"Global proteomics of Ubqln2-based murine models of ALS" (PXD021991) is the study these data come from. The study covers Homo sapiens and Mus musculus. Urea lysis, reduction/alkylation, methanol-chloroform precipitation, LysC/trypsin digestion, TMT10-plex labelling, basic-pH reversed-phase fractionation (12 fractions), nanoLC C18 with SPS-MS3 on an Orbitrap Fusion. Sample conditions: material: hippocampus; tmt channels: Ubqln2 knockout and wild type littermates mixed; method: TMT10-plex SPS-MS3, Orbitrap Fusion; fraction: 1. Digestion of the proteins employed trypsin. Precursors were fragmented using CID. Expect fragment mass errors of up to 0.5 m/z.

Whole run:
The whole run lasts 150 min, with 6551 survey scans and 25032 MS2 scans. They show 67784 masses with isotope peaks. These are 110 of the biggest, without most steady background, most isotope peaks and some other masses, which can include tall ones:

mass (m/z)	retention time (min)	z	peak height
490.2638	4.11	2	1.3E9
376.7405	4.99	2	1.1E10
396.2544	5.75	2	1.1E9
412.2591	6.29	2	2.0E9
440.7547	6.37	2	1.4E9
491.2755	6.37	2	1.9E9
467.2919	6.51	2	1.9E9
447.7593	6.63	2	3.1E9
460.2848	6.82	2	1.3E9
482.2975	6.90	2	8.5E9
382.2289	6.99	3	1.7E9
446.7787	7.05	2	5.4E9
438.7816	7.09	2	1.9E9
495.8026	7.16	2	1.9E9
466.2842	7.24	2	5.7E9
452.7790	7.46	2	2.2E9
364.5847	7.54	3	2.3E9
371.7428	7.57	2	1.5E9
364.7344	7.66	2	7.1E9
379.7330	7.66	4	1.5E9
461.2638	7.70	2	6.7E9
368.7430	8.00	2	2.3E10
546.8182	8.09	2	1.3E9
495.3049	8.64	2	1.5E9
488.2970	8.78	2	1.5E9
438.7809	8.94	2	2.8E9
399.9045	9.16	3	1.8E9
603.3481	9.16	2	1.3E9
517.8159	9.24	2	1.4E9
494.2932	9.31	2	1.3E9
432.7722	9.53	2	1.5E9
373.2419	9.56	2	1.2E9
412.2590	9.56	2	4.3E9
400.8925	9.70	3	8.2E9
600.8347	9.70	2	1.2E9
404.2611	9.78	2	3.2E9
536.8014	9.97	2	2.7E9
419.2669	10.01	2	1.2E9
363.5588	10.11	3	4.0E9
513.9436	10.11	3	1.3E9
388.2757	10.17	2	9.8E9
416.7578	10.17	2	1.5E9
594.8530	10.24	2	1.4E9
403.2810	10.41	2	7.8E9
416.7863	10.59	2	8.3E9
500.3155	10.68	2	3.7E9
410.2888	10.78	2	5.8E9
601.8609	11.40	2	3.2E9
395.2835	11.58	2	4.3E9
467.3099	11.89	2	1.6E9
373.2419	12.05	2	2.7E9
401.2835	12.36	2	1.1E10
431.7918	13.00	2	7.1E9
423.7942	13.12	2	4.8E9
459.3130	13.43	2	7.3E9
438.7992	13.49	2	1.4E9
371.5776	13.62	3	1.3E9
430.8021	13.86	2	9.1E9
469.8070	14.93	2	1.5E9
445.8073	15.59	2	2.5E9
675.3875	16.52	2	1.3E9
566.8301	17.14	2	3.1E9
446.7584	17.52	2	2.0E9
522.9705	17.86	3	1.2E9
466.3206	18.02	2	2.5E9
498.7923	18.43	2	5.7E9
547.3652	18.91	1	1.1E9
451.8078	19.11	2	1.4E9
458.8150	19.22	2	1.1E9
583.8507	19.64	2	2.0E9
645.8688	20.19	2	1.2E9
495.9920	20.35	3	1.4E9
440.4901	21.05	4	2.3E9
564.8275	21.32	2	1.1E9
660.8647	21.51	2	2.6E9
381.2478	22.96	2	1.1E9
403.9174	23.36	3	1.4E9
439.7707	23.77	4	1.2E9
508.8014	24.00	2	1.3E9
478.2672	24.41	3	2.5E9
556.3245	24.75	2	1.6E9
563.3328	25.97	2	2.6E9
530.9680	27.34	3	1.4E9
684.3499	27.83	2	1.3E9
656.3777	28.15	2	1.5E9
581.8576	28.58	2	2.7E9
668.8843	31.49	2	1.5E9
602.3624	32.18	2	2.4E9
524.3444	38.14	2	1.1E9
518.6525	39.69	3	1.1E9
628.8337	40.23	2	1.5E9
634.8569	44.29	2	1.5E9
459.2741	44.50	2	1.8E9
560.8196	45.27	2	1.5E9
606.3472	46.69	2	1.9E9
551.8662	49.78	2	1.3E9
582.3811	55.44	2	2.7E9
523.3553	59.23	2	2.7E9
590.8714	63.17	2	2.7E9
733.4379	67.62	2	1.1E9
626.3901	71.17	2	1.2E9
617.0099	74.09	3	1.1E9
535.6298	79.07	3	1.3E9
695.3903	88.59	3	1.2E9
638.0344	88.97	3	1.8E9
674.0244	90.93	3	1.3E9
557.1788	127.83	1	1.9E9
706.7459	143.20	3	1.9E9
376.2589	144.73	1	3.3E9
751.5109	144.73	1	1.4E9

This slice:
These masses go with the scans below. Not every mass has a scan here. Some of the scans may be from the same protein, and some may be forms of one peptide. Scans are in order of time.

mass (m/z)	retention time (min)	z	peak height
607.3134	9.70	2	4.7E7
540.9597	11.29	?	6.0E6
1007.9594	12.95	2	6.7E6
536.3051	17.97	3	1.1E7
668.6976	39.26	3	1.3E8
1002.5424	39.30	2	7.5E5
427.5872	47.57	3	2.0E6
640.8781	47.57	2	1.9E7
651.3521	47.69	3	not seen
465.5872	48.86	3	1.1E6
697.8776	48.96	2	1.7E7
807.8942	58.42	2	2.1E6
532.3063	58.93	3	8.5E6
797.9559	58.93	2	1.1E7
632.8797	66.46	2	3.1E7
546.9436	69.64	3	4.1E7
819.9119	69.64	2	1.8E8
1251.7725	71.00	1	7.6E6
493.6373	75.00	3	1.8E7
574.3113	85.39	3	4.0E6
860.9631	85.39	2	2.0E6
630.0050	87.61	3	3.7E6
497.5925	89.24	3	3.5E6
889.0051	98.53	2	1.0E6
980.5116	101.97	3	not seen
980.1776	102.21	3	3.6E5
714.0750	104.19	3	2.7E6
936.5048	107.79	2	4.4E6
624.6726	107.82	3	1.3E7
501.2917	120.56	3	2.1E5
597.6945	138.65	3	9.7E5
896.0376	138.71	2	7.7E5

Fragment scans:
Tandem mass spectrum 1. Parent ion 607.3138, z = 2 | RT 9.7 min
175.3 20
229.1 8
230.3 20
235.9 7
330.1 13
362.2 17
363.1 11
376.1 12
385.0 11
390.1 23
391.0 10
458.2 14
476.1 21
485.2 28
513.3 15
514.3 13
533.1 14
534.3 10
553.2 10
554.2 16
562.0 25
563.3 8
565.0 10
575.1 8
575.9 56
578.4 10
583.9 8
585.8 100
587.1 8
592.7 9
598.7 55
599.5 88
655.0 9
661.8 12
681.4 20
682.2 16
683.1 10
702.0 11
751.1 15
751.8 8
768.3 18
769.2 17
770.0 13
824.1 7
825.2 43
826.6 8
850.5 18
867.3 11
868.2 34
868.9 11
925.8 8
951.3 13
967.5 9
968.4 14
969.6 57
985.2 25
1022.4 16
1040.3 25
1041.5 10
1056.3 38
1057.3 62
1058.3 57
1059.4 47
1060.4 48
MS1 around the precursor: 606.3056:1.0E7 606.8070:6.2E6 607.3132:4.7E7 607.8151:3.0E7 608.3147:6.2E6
Peptide call: [+229.1629]-C[+57.0215]YQSVTAR
Certainty: firm
Peak labels:
* 175.3 = y1 +R
* 390.1 = b1 +[+229.1629]-C[+57.0215]
* 553.2 = b2 +Y
* 681.4 = b3 +Q
* 768.3 = b4 +S
* 867.3 = b5 +V
* 968.4 = b6 +T
* 229.1 = y2-17
* 330.1 = y3-17
* 1022.4 = b7-17
* 362.2 = a1
* 598.7 = prec-18^2+

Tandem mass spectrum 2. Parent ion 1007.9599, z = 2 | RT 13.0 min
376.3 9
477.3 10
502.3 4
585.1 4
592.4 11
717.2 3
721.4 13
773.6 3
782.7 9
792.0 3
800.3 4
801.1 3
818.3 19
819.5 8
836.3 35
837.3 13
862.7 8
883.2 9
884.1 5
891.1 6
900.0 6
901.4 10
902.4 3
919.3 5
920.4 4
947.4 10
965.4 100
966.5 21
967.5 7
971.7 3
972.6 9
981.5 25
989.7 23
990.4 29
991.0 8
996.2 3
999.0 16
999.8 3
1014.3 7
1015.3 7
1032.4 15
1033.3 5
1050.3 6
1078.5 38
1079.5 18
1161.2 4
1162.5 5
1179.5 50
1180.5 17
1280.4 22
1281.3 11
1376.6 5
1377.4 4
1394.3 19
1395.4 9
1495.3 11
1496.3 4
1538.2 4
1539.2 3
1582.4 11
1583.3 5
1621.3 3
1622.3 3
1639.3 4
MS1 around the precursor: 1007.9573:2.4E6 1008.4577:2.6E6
Peptide call: ESSESTNTTIEDEDTK[+229.1629]
Certainty: firm
Peak labels:
* 376.3 = y1 +K[+229.1629]
* 477.3 = y2 +T
* 592.4 = y3 +D
* 721.4 = y4 +E
* 965.4 = y6 +ED
* 1078.5 = y7 +I
* 1179.5 = y8 +T
* 1280.4 = y9 +T
* 1394.3 = y10 +N
* 792.0 = y12^2+ +ST
* 900.0 = y14^2+ +SE
* 1050.3 = b10
* 947.4 = y6-18
* 1376.6 = y10-18
* 502.3 = b5-18
* 717.2 = b7-18
* 919.3 = b9-18
* 1032.4 = b10-18
* 818.3 = b8-18 or y5-18
* 836.3 = y5 or b8
* 999.0 = prec-18^2+
* 966.5 = y6 M+1
* 1079.5 = y7 M+1
* 1180.5 = y8 M+1
* 1281.3 = y9 M+1
* 1377.4 = y10-18 M+1
* 1395.4 = y10 M+1

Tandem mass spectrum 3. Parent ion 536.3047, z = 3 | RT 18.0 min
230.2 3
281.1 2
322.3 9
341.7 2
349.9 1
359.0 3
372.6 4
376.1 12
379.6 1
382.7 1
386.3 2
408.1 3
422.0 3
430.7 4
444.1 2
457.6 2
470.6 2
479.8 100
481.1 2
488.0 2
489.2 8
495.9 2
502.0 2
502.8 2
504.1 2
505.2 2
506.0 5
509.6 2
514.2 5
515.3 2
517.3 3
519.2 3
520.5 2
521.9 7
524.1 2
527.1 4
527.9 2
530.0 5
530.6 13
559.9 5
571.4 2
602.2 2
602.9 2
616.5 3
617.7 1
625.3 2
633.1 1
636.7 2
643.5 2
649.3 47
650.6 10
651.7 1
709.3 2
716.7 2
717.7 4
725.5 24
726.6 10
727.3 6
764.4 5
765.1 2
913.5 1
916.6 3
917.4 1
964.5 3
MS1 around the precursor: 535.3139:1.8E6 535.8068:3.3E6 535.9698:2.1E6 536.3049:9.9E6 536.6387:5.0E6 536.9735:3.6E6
Peptide call: [+229.1629]-RQETVDC[+57.0215]LK[+229.1629]
Certainty: firm
Peak labels:
* 376.1 = y1 +K[+229.1629]
* 489.2 = y2 +L
* 649.3 = y3 +C[+57.0215]
* 764.4 = y4 +D
* 964.5 = y6 +TV
* 386.3 = b1 +[+229.1629]-R
* 514.2 = b2 +Q
* 322.3 = b3^2+ +E
* 372.6 = b4^2+ +T
* 479.8 = b6^2+ +VD
* 559.9 = b7^2+ +C[+57.0215]
* 616.5 = b8^2+ +L
* 625.3 = b3-18
* 530.6 = prec-18^3+
* 515.3 = b2 M+1

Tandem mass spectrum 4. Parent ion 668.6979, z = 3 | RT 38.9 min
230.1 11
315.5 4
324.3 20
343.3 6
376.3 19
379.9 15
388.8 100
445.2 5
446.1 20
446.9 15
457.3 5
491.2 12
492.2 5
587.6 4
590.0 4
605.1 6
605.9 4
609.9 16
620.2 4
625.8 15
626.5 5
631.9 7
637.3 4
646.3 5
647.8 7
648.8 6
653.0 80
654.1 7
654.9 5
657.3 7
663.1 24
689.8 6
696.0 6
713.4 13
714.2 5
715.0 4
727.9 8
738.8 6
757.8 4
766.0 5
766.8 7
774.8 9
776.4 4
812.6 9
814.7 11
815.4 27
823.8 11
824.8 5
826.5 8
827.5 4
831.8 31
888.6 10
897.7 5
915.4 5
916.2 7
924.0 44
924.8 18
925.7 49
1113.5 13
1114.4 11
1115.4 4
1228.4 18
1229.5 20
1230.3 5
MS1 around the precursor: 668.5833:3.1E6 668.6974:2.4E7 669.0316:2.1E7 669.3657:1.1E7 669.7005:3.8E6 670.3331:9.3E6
Peptide call: [+229.1629]-INAANIATDDERDK[+229.1629]
Certainty: firm
Peak labels:
* 376.3 = y1 +K[+229.1629]
* 491.2 = y2 +D
* 324.3 = y3^2+ +R
* 776.4 = y4 +E
* 388.8 = y4^2+
* 446.1 = y5^2+ +D
* 590.0 = y8^2+ +ATD
* 646.3 = y9^2+ +I
* 738.8 = y11^2+ +AN
* 774.8 = y12^2+ +A
* 831.8 = y13^2+ +N
* 343.3 = b1 +[+229.1629]-I
* 457.3 = b2 +N
* 713.4 = b5 +AAN
* 826.5 = b6 +I
* 1113.5 = b9 +ATD
* 1228.4 = b10 +D
* 814.7 = b13^2+ +ERD
* 492.2 = y2 M+1
* 714.2 = b5 M+1
* 827.5 = b6 M+1
* 1114.4 = b9 M+1

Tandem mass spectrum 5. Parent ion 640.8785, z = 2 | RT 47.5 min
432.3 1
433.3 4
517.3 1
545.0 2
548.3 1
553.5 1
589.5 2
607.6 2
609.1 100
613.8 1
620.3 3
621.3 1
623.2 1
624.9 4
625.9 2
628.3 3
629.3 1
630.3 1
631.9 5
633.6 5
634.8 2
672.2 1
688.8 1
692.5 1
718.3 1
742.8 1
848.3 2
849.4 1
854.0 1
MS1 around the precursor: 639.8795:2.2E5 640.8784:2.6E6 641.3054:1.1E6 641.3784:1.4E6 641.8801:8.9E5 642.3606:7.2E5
Peptide call: [+229.1629]-AMLM[+15.9949]GVGK[+229.1629]
Certainty: good
Peak labels:
* 433.3 = y2 +GK[+229.1629]
* 589.5 = y4 +GV
* 631.9 = prec-18^2+

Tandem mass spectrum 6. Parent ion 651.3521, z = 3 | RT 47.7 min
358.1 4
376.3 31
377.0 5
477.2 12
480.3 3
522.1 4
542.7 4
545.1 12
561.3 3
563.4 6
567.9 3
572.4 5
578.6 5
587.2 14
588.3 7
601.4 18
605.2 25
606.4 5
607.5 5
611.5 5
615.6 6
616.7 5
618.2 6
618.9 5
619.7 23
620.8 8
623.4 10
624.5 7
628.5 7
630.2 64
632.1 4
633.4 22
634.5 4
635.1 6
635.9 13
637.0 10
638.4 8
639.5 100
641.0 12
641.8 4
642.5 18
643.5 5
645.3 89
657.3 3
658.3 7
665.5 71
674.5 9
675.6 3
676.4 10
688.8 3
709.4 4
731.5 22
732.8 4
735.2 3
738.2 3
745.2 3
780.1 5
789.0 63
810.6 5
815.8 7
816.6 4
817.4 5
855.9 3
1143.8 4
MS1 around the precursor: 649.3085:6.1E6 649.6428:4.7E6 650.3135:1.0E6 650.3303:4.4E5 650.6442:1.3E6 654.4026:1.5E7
Peptide call: [+229.1629]-ASTLEPMESTAQTK[+229.1629]
Certainty: firm
Peak labels:
* 376.3 = y1 +K[+229.1629]
* 477.2 = y2 +T
* 605.2 = y3 +Q
* 676.4 = y4 +A
* 611.5 = y9^2+
* 731.5 = b5
* 480.3 = b7^2+ +PM
* 545.1 = b8^2+ +E
* 674.5 = b11^2+ +STA
* 789.0 = b13^2+ +QT
* 587.2 = y3-18
* 630.2 = b10-18^2+
* 665.5 = b11-18^2+
* 645.3 = prec-18^3+
* 588.3 = y3-18 M+1
* 606.4 = y3 M+1

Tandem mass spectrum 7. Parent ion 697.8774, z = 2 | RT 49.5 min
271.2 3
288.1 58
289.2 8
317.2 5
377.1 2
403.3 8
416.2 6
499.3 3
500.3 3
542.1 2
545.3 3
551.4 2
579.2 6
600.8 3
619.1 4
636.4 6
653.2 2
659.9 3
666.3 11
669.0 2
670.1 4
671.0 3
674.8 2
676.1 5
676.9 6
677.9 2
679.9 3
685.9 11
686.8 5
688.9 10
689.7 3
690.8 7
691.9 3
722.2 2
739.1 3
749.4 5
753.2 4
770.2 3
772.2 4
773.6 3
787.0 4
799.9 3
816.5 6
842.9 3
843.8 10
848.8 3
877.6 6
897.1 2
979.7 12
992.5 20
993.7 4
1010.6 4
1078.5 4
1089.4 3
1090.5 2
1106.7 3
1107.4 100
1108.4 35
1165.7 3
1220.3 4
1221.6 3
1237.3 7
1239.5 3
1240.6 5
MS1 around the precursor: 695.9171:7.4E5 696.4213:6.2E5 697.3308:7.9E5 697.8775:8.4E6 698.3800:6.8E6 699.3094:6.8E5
Peptide call: [+229.1629]-SVYGLQN[+0.9840]DIR
Certainty: good
Also possible: [+229.1629]-SVYGLQ[+0.9840]NDIR, speculative
The fragments leave the site open.
Peak labels, assuming the first:
* 288.1 = y2 +IR
* 403.3 = y3 +D
* 816.5 = y7
* 979.7 = y8 +Y
* 1078.5 = y9 +V
* 317.2 = b1 +[+229.1629]-S
* 416.2 = b2 +V
* 579.2 = b3 +Y
* 636.4 = b4 +G
* 749.4 = b5 +L
* 877.6 = b6 +Q
* 992.5 = b7 +N[+0.9840]
* 1107.4 = b8 +D
* 271.2 = y2-17
* 500.3 = y4-18
* 551.4 = a3
* 688.9 = prec-18^2+
* 1108.4 = b8 M+1

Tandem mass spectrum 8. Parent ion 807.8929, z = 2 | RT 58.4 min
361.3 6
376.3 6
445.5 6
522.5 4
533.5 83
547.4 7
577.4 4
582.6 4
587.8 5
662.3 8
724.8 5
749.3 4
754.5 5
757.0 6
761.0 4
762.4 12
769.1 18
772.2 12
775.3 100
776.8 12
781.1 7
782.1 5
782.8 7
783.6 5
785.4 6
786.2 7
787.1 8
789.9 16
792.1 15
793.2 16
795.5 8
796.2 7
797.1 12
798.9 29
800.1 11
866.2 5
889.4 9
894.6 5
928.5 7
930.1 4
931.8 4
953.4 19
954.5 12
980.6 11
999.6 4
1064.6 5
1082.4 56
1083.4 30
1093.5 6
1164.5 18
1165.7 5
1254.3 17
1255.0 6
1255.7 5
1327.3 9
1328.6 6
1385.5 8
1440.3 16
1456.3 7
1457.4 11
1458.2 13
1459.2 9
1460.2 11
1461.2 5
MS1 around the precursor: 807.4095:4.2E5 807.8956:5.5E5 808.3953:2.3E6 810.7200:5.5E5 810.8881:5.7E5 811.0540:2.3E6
Peptide call: [+229.1629]-MGDESAC[+57.0215]IAYIR
Certainty: firm
Peak labels:
* 795.5 = y6
* 866.2 = y7 +A
* 953.4 = y8 +S
* 1082.4 = y9 +E
* 1254.3 = y11 +GD
* 361.3 = b1 +[+229.1629]-M
* 533.5 = b3 +GD
* 662.3 = b4 +E
* 749.3 = b5 +S
* 1093.5 = b8 +AC[+57.0215]I
* 1164.5 = b9 +A
* 1327.3 = b10 +Y
* 1064.6 = y9-18
* 798.9 = prec-18^2+
* 954.5 = y8 M+1
* 1083.4 = y9 M+1

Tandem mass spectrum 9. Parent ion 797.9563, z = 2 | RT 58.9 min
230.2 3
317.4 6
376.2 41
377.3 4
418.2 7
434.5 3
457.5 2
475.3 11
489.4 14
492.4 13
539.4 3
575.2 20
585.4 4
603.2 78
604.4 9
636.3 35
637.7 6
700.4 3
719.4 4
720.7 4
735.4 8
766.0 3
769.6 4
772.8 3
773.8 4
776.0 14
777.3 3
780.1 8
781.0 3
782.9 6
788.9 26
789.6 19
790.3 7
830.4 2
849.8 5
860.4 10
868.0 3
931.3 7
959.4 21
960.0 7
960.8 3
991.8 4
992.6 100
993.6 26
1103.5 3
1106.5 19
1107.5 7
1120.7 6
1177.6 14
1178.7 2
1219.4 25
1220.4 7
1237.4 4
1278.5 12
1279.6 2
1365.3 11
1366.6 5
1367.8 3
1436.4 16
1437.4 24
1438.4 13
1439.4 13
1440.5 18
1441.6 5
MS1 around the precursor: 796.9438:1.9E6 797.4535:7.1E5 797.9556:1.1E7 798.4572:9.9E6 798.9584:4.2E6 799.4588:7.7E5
Peptide call: [+229.1629]-STGQPC[+57.0215]VFIK[+229.1629]
Certainty: firm
Peak labels:
* 376.2 = y1 +K[+229.1629]
* 489.4 = y2 +I
* 636.3 = y3 +F
* 735.4 = y4 +V
* 992.6 = y6 +PC[+57.0215]
* 1120.7 = y7 +Q
* 1177.6 = y8 +G
* 1278.5 = y9 +T
* 418.2 = b2 +[+229.1629]-ST
* 475.3 = b3 +G
* 603.2 = b4 +Q
* 700.4 = b5 +P
* 860.4 = b6 +C[+57.0215]
* 959.4 = b7 +V
* 1106.5 = b8 +F
* 1219.4 = b9 +I
* 1103.5 = y7-17
* 585.4 = b4-18
* 575.2 = a4
* 788.9 = prec-18^2+
* 377.3 = y1 M+1
* 604.4 = b4 M+1
* 993.6 = y6 M+1
* 1107.5 = b8 M+1
* 1178.7 = y8 M+1
* 1220.4 = b9 M+1
* 1279.6 = y9 M+1

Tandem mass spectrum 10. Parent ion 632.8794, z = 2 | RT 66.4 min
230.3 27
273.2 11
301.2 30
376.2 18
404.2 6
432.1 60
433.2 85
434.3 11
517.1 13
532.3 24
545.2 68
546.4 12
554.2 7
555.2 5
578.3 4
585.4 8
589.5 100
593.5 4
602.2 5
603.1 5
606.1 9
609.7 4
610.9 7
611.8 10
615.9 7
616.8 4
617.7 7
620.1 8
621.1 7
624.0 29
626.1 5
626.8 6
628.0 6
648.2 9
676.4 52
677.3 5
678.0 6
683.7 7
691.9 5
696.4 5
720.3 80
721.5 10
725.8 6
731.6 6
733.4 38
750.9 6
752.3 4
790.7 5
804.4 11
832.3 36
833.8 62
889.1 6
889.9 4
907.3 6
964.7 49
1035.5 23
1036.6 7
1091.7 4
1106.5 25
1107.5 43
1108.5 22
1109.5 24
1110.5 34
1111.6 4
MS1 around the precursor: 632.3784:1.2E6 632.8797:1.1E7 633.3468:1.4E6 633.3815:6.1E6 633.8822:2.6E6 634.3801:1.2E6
Peptide call: [+229.1629]-AMLMGVGK[+229.1629]
Certainty: firm
Peak labels:
* 376.2 = y1 +K[+229.1629]
* 433.2 = y2 +G
* 532.3 = y3 +V
* 720.3 = y5 +MG
* 301.2 = b1 +[+229.1629]-A
* 432.1 = b2 +M
* 545.2 = b3 +L
* 676.4 = b4 +M
* 733.4 = b5 +G
* 832.3 = b6 +V
* 273.2 = a1
* 404.2 = a2
* 804.4 = a6
* 624.0 = prec-18^2+
* 434.3 = y2 M+1
* 546.4 = b3 M+1
* 677.3 = b4 M+1
* 721.5 = y5 M+1

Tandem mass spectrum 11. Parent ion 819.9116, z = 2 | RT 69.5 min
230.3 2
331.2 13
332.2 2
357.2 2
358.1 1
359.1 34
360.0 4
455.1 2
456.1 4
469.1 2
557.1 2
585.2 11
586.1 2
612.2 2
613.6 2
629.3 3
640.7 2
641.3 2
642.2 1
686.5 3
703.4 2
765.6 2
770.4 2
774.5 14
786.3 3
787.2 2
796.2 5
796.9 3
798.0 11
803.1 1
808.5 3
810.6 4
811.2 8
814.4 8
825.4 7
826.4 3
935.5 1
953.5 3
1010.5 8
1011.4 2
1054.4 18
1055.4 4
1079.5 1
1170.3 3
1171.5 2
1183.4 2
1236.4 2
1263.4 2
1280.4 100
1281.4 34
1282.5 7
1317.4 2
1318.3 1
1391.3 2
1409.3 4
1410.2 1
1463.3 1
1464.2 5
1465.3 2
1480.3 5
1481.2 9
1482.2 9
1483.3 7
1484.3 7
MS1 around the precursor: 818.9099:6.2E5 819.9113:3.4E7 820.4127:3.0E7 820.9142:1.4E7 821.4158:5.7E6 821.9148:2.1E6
Peptide call: [+229.1629]-EPETQPVC[+57.0215]FFR
Certainty: firm
Peak labels:
* 469.1 = y3 +FFR
* 629.3 = y4 +C[+57.0215]
* 825.4 = y6 +PV
* 953.5 = y7 +Q
* 1054.4 = y8 +T
* 1183.4 = y9 +E
* 1280.4 = y10 +P
* 640.7 = y10^2+
* 359.1 = b1 +[+229.1629]-E
* 456.1 = b2 +P
* 585.2 = b3 +E
* 686.5 = b4 +T
* 814.4 = b5 +Q
* 1010.5 = b7 +PV
* 1317.4 = b9 +C[+57.0215]F
* 612.2 = y4-17
* 796.2 = b5-18
* 331.2 = a1
* 557.1 = a3
* 786.3 = a5
* 360.0 = b1 M+1
* 586.1 = b3 M+1
* 826.4 = y6 M+1
* 1011.4 = b7 M+1
* 1055.4 = y8 M+1
* 1281.4 = y10 M+1
* 1318.3 = b9 M+1

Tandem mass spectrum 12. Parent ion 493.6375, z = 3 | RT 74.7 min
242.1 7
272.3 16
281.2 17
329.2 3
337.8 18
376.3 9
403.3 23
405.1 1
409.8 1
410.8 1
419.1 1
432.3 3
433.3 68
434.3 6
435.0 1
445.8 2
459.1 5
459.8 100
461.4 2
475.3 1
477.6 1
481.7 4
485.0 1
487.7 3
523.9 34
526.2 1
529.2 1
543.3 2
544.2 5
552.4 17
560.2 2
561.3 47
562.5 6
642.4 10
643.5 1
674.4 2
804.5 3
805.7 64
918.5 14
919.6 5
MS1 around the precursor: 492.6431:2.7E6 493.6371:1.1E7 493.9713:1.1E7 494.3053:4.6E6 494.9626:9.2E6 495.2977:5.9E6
Peptide call: [+229.1629]-AVEIYIQGK[+229.1629]
Certainty: tentative
Also possible: [+229.1629]-AVELYIQGK[+229.1629], tentative
The I/L forms fit the peaks equally well.
Peak labels, assuming the first:
* 376.3 = y1 +K[+229.1629]
* 433.3 = y2 +G
* 561.3 = y3 +Q
* 281.2 = y3^2+
* 674.4 = y4 +I
* 337.8 = y4^2+
* 642.4 = b4
* 403.3 = b5^2+ +Y
* 918.5 = b6 +I
* 459.8 = b6^2+
* 523.9 = b7^2+ +Q
* 552.4 = b8^2+ +G
* 487.7 = prec-18^3+
* 434.3 = y2 M+1
* 562.5 = y3 M+1
* 643.5 = b4 M+1
* 919.6 = b6 M+1

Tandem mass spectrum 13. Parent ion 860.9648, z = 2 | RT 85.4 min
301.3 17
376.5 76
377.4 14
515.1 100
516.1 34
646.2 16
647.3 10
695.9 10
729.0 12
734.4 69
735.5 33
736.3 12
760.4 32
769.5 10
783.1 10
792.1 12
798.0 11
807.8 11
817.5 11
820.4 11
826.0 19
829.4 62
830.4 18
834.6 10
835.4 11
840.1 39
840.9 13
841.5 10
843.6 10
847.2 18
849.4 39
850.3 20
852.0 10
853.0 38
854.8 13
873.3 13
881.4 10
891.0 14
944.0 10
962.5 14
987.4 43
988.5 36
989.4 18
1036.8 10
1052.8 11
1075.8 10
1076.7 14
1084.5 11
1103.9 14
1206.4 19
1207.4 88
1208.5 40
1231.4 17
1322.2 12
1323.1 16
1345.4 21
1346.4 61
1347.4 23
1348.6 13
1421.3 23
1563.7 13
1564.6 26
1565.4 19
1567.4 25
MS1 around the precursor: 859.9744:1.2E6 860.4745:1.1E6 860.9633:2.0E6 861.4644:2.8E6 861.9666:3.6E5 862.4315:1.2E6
Peptide call: [+229.1629]-AVDMLLDNEDK[+229.1629]
Certainty: firm
Peak labels:
* 376.5 = y1 +K[+229.1629]
* 734.4 = y4 +NED
* 849.4 = y5 +D
* 962.5 = y6 +L
* 1206.4 = y8 +ML
* 301.3 = b1 +[+229.1629]-A
* 515.1 = b3 +VD
* 646.2 = b4 +M
* 987.4 = b7 +LLD
* 1345.4 = b10 +NED
* 1084.5 = b8-17
* 852.0 = prec-18^2+
* 377.4 = y1 M+1
* 516.1 = b3 M+1
* 735.5 = y4 M+1
* 850.3 = y5 M+1

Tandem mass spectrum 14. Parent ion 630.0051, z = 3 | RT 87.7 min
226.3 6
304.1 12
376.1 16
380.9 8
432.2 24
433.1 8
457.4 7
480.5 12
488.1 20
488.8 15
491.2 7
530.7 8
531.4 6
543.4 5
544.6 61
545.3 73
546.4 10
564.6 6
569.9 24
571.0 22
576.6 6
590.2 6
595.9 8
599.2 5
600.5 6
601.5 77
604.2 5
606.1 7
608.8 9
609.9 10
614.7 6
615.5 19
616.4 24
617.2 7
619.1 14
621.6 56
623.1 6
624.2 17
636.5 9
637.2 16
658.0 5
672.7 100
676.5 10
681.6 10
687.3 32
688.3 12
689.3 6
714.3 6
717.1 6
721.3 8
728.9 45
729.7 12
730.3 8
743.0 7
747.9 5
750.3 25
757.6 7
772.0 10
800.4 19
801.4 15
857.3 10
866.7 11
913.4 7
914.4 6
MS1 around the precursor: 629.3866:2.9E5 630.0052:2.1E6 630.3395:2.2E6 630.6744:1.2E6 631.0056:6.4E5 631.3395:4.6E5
Peptide call: [+229.1629]-M[+15.9949]MQNPQILAALQER
Certainty: tentative
Also possible: [+229.1629]-MM[+15.9949]QNPQILAALQER, tentative
The fragments leave the site open.
Peak labels, assuming the first:
* 304.1 = y2 +ER
* 432.2 = y3 +Q
* 545.3 = y4 +L
* 616.4 = y5 +A
* 687.3 = y6 +A
* 800.4 = y7 +L
* 913.4 = y8 +I
* 457.4 = y8^2+
* 569.9 = y10^2+ +PQ
* 750.3 = b4
* 544.6 = b7^2+ +PQI
* 601.5 = b8^2+ +L
* 637.2 = b9^2+ +A
* 672.7 = b10^2+ +A
* 728.9 = b11^2+ +L
* 857.3 = b13^2+ +QE
* 624.2 = prec-18^3+
* 433.1 = y3 M+1
* 546.4 = y4 M+1
* 617.2 = y5 M+1
* 688.3 = y6 M+1

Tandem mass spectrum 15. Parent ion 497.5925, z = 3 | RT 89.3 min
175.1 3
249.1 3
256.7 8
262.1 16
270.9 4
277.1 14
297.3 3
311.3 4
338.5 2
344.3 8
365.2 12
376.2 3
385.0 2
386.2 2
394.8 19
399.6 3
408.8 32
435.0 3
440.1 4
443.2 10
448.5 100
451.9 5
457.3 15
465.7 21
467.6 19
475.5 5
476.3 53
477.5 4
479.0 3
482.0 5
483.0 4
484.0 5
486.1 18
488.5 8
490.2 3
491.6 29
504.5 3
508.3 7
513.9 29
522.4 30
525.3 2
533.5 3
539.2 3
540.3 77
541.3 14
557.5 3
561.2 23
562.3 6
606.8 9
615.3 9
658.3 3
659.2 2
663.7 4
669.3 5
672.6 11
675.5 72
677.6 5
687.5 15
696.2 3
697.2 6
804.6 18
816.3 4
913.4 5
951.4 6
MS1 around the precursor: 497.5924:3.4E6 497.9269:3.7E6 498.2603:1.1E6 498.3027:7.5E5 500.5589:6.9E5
Peptide call: [+229.1629]-FYFENLWSR
Certainty: firm
Peak labels:
* 175.1 = y1 +R
* 448.5 = y3 +WS
* 561.2 = y4 +L
* 675.5 = y5 +N
* 338.5 = y5^2+
* 804.6 = y6 +E
* 476.3 = y7^2+ +F
* 540.3 = b2 +[+229.1629]-FY
* 687.5 = b3 +F
* 408.8 = b4^2+ +E
* 465.7 = b5^2+ +N
* 522.4 = b6^2+ +L
* 615.3 = b7^2+ +W
* 467.6 = y7-18^2+
* 541.3 = b2 M+1
* 562.3 = y4 M+1

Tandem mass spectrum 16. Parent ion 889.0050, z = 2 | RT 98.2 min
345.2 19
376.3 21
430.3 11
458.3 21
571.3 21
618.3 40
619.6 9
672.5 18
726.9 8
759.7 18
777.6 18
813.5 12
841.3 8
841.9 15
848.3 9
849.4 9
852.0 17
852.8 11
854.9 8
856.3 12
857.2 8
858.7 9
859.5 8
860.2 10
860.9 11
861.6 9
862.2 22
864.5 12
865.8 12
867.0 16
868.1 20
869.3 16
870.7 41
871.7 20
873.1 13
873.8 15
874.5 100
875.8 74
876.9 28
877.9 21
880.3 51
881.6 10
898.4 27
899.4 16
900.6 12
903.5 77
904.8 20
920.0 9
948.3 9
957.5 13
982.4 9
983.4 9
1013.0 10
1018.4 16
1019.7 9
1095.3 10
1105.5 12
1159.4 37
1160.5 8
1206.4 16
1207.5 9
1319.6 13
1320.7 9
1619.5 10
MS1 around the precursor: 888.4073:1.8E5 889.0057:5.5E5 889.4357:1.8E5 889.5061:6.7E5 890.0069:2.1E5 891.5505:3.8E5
Peptide call: [+229.1629]-DILTSN[+0.9840]GIDIEK[+229.1629]
Certainty: firm
Peak labels:
* 376.3 = y1 +K[+229.1629]
* 618.3 = y3 +IE
* 903.5 = y6 +GID
* 1018.4 = y7 +N[+0.9840]
* 1105.5 = y8 +S
* 1206.4 = y9 +T
* 1319.6 = y10 +L
* 345.2 = b1 +[+229.1629]-D
* 458.3 = b2 +I
* 571.3 = b3 +L
* 672.5 = b4 +T
* 759.7 = b5 +S
* 874.5 = b6 +N[+0.9840]
* 1159.4 = b9 +GID
* 856.3 = b6-18
* 430.3 = a2
* 880.3 = prec-18^2+
* 857.2 = b6-18 M+1
* 1160.5 = b9 M+1
* 1207.5 = y9 M+1
* 1320.7 = y10 M+1

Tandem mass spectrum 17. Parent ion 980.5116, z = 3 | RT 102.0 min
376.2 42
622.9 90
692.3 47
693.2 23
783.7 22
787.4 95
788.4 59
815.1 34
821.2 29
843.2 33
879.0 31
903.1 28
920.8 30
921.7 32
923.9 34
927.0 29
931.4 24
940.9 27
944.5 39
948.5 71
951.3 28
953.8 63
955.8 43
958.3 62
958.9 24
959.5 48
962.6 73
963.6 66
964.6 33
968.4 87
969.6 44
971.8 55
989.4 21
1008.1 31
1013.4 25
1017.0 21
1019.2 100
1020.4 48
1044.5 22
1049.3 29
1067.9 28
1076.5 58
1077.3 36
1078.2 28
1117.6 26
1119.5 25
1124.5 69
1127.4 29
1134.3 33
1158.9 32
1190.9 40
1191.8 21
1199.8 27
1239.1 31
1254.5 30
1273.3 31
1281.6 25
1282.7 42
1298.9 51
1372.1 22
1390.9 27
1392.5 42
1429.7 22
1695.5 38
Peptide call: [+229.1629]-LSELDDRADALQAGASQFESSAAK[+229.1629] selected as M+1
Certainty: tentative
Also possible: [+229.1629]-LSELDDRADALQ[+0.9840]AGASQFESSAAK[+229.1629], speculative
Peak labels, assuming the first:
* 376.2 = y1 +K[+229.1629]
* 692.3 = y5
* 821.2 = y6 +E
* 968.4 = y7 +F
* 1254.5 = y10 +ASQ
* 940.9 = y17^2+
* 1019.2 = y18^2+ +R
* 1076.5 = y19^2+ +D
* 1134.3 = y20^2+ +D
* 1190.9 = y21^2+ +L
* 1298.9 = y23^2+ +SE
* 787.4 = b5
* 622.9 = b9^2+
* 843.2 = b14^2+
* 921.7 = b16^2+ +AS
* 1124.5 = b19^2+ +QFE
* 951.3 = y7-17
* 1067.9 = y19-18^2+ or y19-17^2+
* 693.2 = y5 M+1
* 788.4 = b5 M+1

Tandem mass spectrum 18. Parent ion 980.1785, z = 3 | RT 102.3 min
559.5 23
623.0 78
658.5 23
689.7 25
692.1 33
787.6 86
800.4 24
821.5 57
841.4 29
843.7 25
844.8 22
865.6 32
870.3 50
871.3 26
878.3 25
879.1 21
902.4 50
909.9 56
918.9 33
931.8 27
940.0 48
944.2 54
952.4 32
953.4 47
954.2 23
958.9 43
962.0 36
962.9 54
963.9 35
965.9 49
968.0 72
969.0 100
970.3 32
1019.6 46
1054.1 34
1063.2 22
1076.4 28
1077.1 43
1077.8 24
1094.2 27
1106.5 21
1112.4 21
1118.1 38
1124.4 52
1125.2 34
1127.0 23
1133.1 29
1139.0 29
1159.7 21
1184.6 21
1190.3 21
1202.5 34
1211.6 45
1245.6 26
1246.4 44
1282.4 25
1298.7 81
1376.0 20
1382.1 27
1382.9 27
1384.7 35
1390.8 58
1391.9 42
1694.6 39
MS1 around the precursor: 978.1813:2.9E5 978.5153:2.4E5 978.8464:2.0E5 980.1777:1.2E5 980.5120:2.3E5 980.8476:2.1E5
Peptide call: [+229.1629]-LSELDDRADALQAGASQFESSAAK[+229.1629]
Certainty: firm
Peak labels:
* 821.5 = y6
* 1382.9 = y12
* 692.1 = y12^2+
* 1076.4 = y19^2+
* 1190.3 = y21^2+ +LD
* 1298.7 = y23^2+ +SE
* 559.5 = b3 +[+229.1629]-LSE
* 902.4 = b6 +LDD
* 623.0 = b9^2+ +RAD
* 658.5 = b10^2+ +A
* 878.3 = b15^2+
* 1124.4 = b19^2+
* 1211.6 = b21^2+ +SS
* 1246.4 = b22^2+ +A
* 1282.4 = b23^2+ +A
* 1112.4 = b8-17

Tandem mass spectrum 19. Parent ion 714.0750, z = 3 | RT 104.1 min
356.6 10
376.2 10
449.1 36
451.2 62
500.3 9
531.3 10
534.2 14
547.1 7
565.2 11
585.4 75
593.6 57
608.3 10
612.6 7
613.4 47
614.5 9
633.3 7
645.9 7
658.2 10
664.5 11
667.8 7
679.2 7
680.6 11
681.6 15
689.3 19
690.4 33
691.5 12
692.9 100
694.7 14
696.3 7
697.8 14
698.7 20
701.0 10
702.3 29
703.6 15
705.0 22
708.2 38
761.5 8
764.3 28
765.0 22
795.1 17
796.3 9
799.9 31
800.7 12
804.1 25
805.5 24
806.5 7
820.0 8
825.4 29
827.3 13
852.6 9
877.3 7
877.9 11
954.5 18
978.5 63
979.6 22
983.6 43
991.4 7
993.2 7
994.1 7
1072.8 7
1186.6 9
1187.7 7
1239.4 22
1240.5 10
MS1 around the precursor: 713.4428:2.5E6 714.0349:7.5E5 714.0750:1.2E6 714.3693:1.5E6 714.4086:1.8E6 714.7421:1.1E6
Peptide call: [+229.1629]-AAQLVLEGGTGSHGVFLVR
Certainty: firm
Peak labels:
* 534.2 = y4
* 633.3 = y5 +V
* 690.4 = y6 +G
* 827.3 = y7 +H
* 1072.8 = y10 +TGS
* 565.2 = y11^2+ +G
* 1186.6 = y12 +G
* 593.6 = y12^2+
* 658.2 = y13^2+ +E
* 764.3 = y15^2+ +VL
* 500.3 = b3 +[+229.1629]-AAQ
* 613.4 = b4 +L
* 825.4 = b6 +VL
* 954.5 = b7 +E
* 585.4 = b10^2+ +GGT
* 804.1 = b15^2+
* 877.9 = b16^2+ +F
* 983.6 = b18^2+ +LV
* 795.1 = b15-18^2+
* 708.2 = prec-18^3+
* 614.5 = b4 M+1
* 691.5 = y6 M+1
* 1187.7 = y12 M+1

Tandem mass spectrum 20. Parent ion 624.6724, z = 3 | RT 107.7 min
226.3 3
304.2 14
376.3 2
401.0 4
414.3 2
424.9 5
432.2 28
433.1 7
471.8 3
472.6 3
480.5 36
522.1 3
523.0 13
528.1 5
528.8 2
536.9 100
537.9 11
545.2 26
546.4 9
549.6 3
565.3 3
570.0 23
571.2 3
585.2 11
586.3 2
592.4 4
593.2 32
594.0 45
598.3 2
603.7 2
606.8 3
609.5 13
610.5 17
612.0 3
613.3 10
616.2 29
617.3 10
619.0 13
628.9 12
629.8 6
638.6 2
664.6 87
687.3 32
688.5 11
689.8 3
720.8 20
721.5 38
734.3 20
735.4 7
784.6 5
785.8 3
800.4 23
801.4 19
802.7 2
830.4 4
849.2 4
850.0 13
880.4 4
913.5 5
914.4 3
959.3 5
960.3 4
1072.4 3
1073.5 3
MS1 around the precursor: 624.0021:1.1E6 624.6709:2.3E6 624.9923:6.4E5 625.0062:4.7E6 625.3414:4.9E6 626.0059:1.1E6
Peptide call: [+229.1629]-MMQNPQILAALQER
Certainty: firm
Peak labels:
* 304.2 = y2 +ER
* 432.2 = y3 +Q
* 545.2 = y4 +L
* 616.2 = y5 +A
* 687.3 = y6 +A
* 800.4 = y7 +L
* 913.5 = y8 +I
* 570.0 = y10^2+ +PQ
* 734.3 = b4
* 1072.4 = b7 +PQI
* 536.9 = b7^2+
* 593.2 = b8^2+ +L
* 628.9 = b9^2+ +A
* 664.6 = b10^2+ +A
* 720.8 = b11^2+ +L
* 598.3 = y5-18
* 433.1 = y3 M+1
* 546.4 = y4 M+1
* 617.3 = y5 M+1
* 735.4 = b4 M+1
* 914.4 = y8 M+1

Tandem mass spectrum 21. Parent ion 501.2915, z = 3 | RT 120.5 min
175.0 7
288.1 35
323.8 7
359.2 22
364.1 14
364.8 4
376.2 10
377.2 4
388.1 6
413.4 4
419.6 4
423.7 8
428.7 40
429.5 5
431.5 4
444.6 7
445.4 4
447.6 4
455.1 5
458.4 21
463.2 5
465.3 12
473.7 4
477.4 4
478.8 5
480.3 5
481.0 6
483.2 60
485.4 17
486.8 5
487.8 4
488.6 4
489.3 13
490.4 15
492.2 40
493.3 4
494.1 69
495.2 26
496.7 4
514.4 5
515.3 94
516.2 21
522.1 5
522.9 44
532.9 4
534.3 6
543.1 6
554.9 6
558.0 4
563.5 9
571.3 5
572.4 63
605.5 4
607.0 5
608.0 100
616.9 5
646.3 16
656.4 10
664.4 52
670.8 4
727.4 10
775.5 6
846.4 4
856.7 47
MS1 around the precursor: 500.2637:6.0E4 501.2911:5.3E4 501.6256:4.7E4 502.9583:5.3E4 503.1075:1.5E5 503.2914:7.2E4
Peptide call: [+229.1629]-EALLAEMGVAIR
Certainty: firm
Peak labels:
* 175.0 = y1 +R
* 288.1 = y2 +I
* 458.4 = y4 +VA
* 515.3 = y5 +G
* 646.3 = y6 +M
* 323.8 = y6^2+
* 775.5 = y7 +E
* 388.1 = y7^2+
* 846.4 = y8 +A
* 423.7 = y8^2+
* 480.3 = y9^2+ +L
* 656.4 = b4
* 727.4 = b5 +A
* 428.7 = b6^2+ +E
* 494.1 = b7^2+ +M
* 522.9 = b8^2+ +G
* 608.0 = b10^2+ +VA
* 664.4 = b11^2+ +I
* 485.4 = b7-18^2+
* 359.2 = y3 or b1
* 563.5 = b9-18^2+ or y11-18^2+
* 572.4 = y11^2+ or b9^2+
* 516.2 = y5 M+1

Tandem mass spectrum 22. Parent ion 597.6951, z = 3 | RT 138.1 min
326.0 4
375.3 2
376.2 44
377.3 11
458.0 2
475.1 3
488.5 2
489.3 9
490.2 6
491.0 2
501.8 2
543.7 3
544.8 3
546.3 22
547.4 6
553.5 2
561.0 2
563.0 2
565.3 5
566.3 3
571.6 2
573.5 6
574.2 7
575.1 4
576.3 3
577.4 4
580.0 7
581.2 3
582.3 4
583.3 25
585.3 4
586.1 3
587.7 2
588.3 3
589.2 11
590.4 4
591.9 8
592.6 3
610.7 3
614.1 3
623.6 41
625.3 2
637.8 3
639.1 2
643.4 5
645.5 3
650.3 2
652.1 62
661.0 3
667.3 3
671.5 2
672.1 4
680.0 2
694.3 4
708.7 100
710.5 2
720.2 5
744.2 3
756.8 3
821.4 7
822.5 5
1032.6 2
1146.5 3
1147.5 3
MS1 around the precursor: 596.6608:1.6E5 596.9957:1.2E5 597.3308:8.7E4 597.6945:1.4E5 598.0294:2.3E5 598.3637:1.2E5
Peptide call: [+229.1629]-TFLETPLDVGIK[+229.1629]
Certainty: firm
Peak labels:
* 376.2 = y1 +K[+229.1629]
* 489.3 = y2 +I
* 546.3 = y3 +G
* 645.5 = y4 +V
* 821.4 = b5
* 1146.5 = b8 +PLD
* 623.6 = b9^2+ +V
* 652.1 = b10^2+ +G
* 708.7 = b11^2+ +I
* 377.3 = y1 M+1
* 547.4 = y3 M+1
* 822.5 = b5 M+1

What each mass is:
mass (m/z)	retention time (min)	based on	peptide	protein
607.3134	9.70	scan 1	[+229.1629]-C[+57.0215]YQSVTAR	Dgkg
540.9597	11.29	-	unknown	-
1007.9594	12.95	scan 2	ESSESTNTTIEDEDTK[+229.1629]	Camk2a
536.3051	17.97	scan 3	[+229.1629]-RQETVDC[+57.0215]LK[+229.1629]	Camk2a (or a close relative)
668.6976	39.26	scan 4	[+229.1629]-INAANIATDDERDK[+229.1629]	Atp1b2
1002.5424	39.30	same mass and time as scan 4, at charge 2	[+229.1629]-INAANIATDDERDK[+229.1629]	Atp1b2
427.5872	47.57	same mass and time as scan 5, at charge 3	[+229.1629]-AMLM[+15.9949]GVGK[+229.1629]	Dgkg
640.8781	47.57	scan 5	[+229.1629]-AMLM[+15.9949]GVGK[+229.1629]	Dgkg
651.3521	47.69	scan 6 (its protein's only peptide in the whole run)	[+229.1629]-ASTLEPMESTAQTK[+229.1629]	Kcnc2 (rests on one peptide)
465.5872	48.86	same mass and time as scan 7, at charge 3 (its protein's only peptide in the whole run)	[+229.1629]-SVYGLQN[+0.9840]DIR (site uncertain)	Rgs7 (rests on one peptide)
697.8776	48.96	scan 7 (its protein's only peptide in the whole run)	[+229.1629]-SVYGLQN[+0.9840]DIR (site uncertain)	Rgs7 (rests on one peptide)
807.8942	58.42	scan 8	[+229.1629]-MGDESAC[+57.0215]IAYIR	Camk2a
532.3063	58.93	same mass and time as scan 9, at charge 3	[+229.1629]-STGQPC[+57.0215]VFIK[+229.1629]	Atp1b2
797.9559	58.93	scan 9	[+229.1629]-STGQPC[+57.0215]VFIK[+229.1629]	Atp1b2
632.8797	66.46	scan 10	[+229.1629]-AMLMGVGK[+229.1629]	Dgkg
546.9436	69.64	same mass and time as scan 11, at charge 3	[+229.1629]-EPETQPVC[+57.0215]FFR	Icam5
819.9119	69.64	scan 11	[+229.1629]-EPETQPVC[+57.0215]FFR	Icam5
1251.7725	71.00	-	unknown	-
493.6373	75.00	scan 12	[+229.1629]-AVEIYIQGK[+229.1629] (I or L uncertain)	Cacna2d1
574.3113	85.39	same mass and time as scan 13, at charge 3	[+229.1629]-AVDMLLDNEDK[+229.1629]	Vps41
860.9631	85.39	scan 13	[+229.1629]-AVDMLLDNEDK[+229.1629]	Vps41
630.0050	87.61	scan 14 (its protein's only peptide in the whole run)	[+229.1629]-M[+15.9949]MQNPQILAALQER (site uncertain)	Nap1l1 (rests on one peptide)
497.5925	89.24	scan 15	[+229.1629]-FYFENLWSR	Camk2a
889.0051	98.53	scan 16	[+229.1629]-DILTSN[+0.9840]GIDIEK[+229.1629]	Apod
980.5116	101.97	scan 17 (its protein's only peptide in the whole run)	[+229.1629]-LSELDDRADALQAGASQFESSAAK[+229.1629] selected as M+1 (only a guess)	Vamp1, if the peptide is right (rests on one peptide)
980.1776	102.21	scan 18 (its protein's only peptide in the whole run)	[+229.1629]-LSELDDRADALQAGASQFESSAAK[+229.1629]	Vamp1 (rests on one peptide)
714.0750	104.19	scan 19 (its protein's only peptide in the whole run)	[+229.1629]-AAQLVLEGGTGSHGVFLVR	Sh2b1 (rests on one peptide)
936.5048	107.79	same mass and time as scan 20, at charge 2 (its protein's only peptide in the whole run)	[+229.1629]-MMQNPQILAALQER	Nap1l1 (rests on one peptide)
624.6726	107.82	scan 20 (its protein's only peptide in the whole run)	[+229.1629]-MMQNPQILAALQER	Nap1l1 (rests on one peptide)
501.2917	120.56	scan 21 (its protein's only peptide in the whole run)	[+229.1629]-EALLAEMGVAIR	Kif1b (rests on one peptide)
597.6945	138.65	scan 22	[+229.1629]-TFLETPLDVGIK[+229.1629]	Rapgef6
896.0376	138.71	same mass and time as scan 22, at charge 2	[+229.1629]-TFLETPLDVGIK[+229.1629]	Rapgef6

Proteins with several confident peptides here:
- Scans 1, 5 and 10: 2 peptides of Diacylglycerol kinase gamma (Dgkg, Q91WG7). These scans cover residues 287-294 and 354-361 of its 788 residues.
- Scans 2, 3, 8 and 15: 4 peptides of Calcium/calmodulin-dependent protein kinase type II subunit alpha (Camk2a, P11798). These scans cover residues 283-291, 329-344, 397-405 and 422-433 of its 478 residues. 1 of the peptides could also come from a close relative.
- Scans 4 and 9: 2 peptides of Sodium/potassium-transporting ATPase subunit beta-2 (Atp1b2, P14231). These scans cover residues 172-181 and 263-276 of its 290 residues.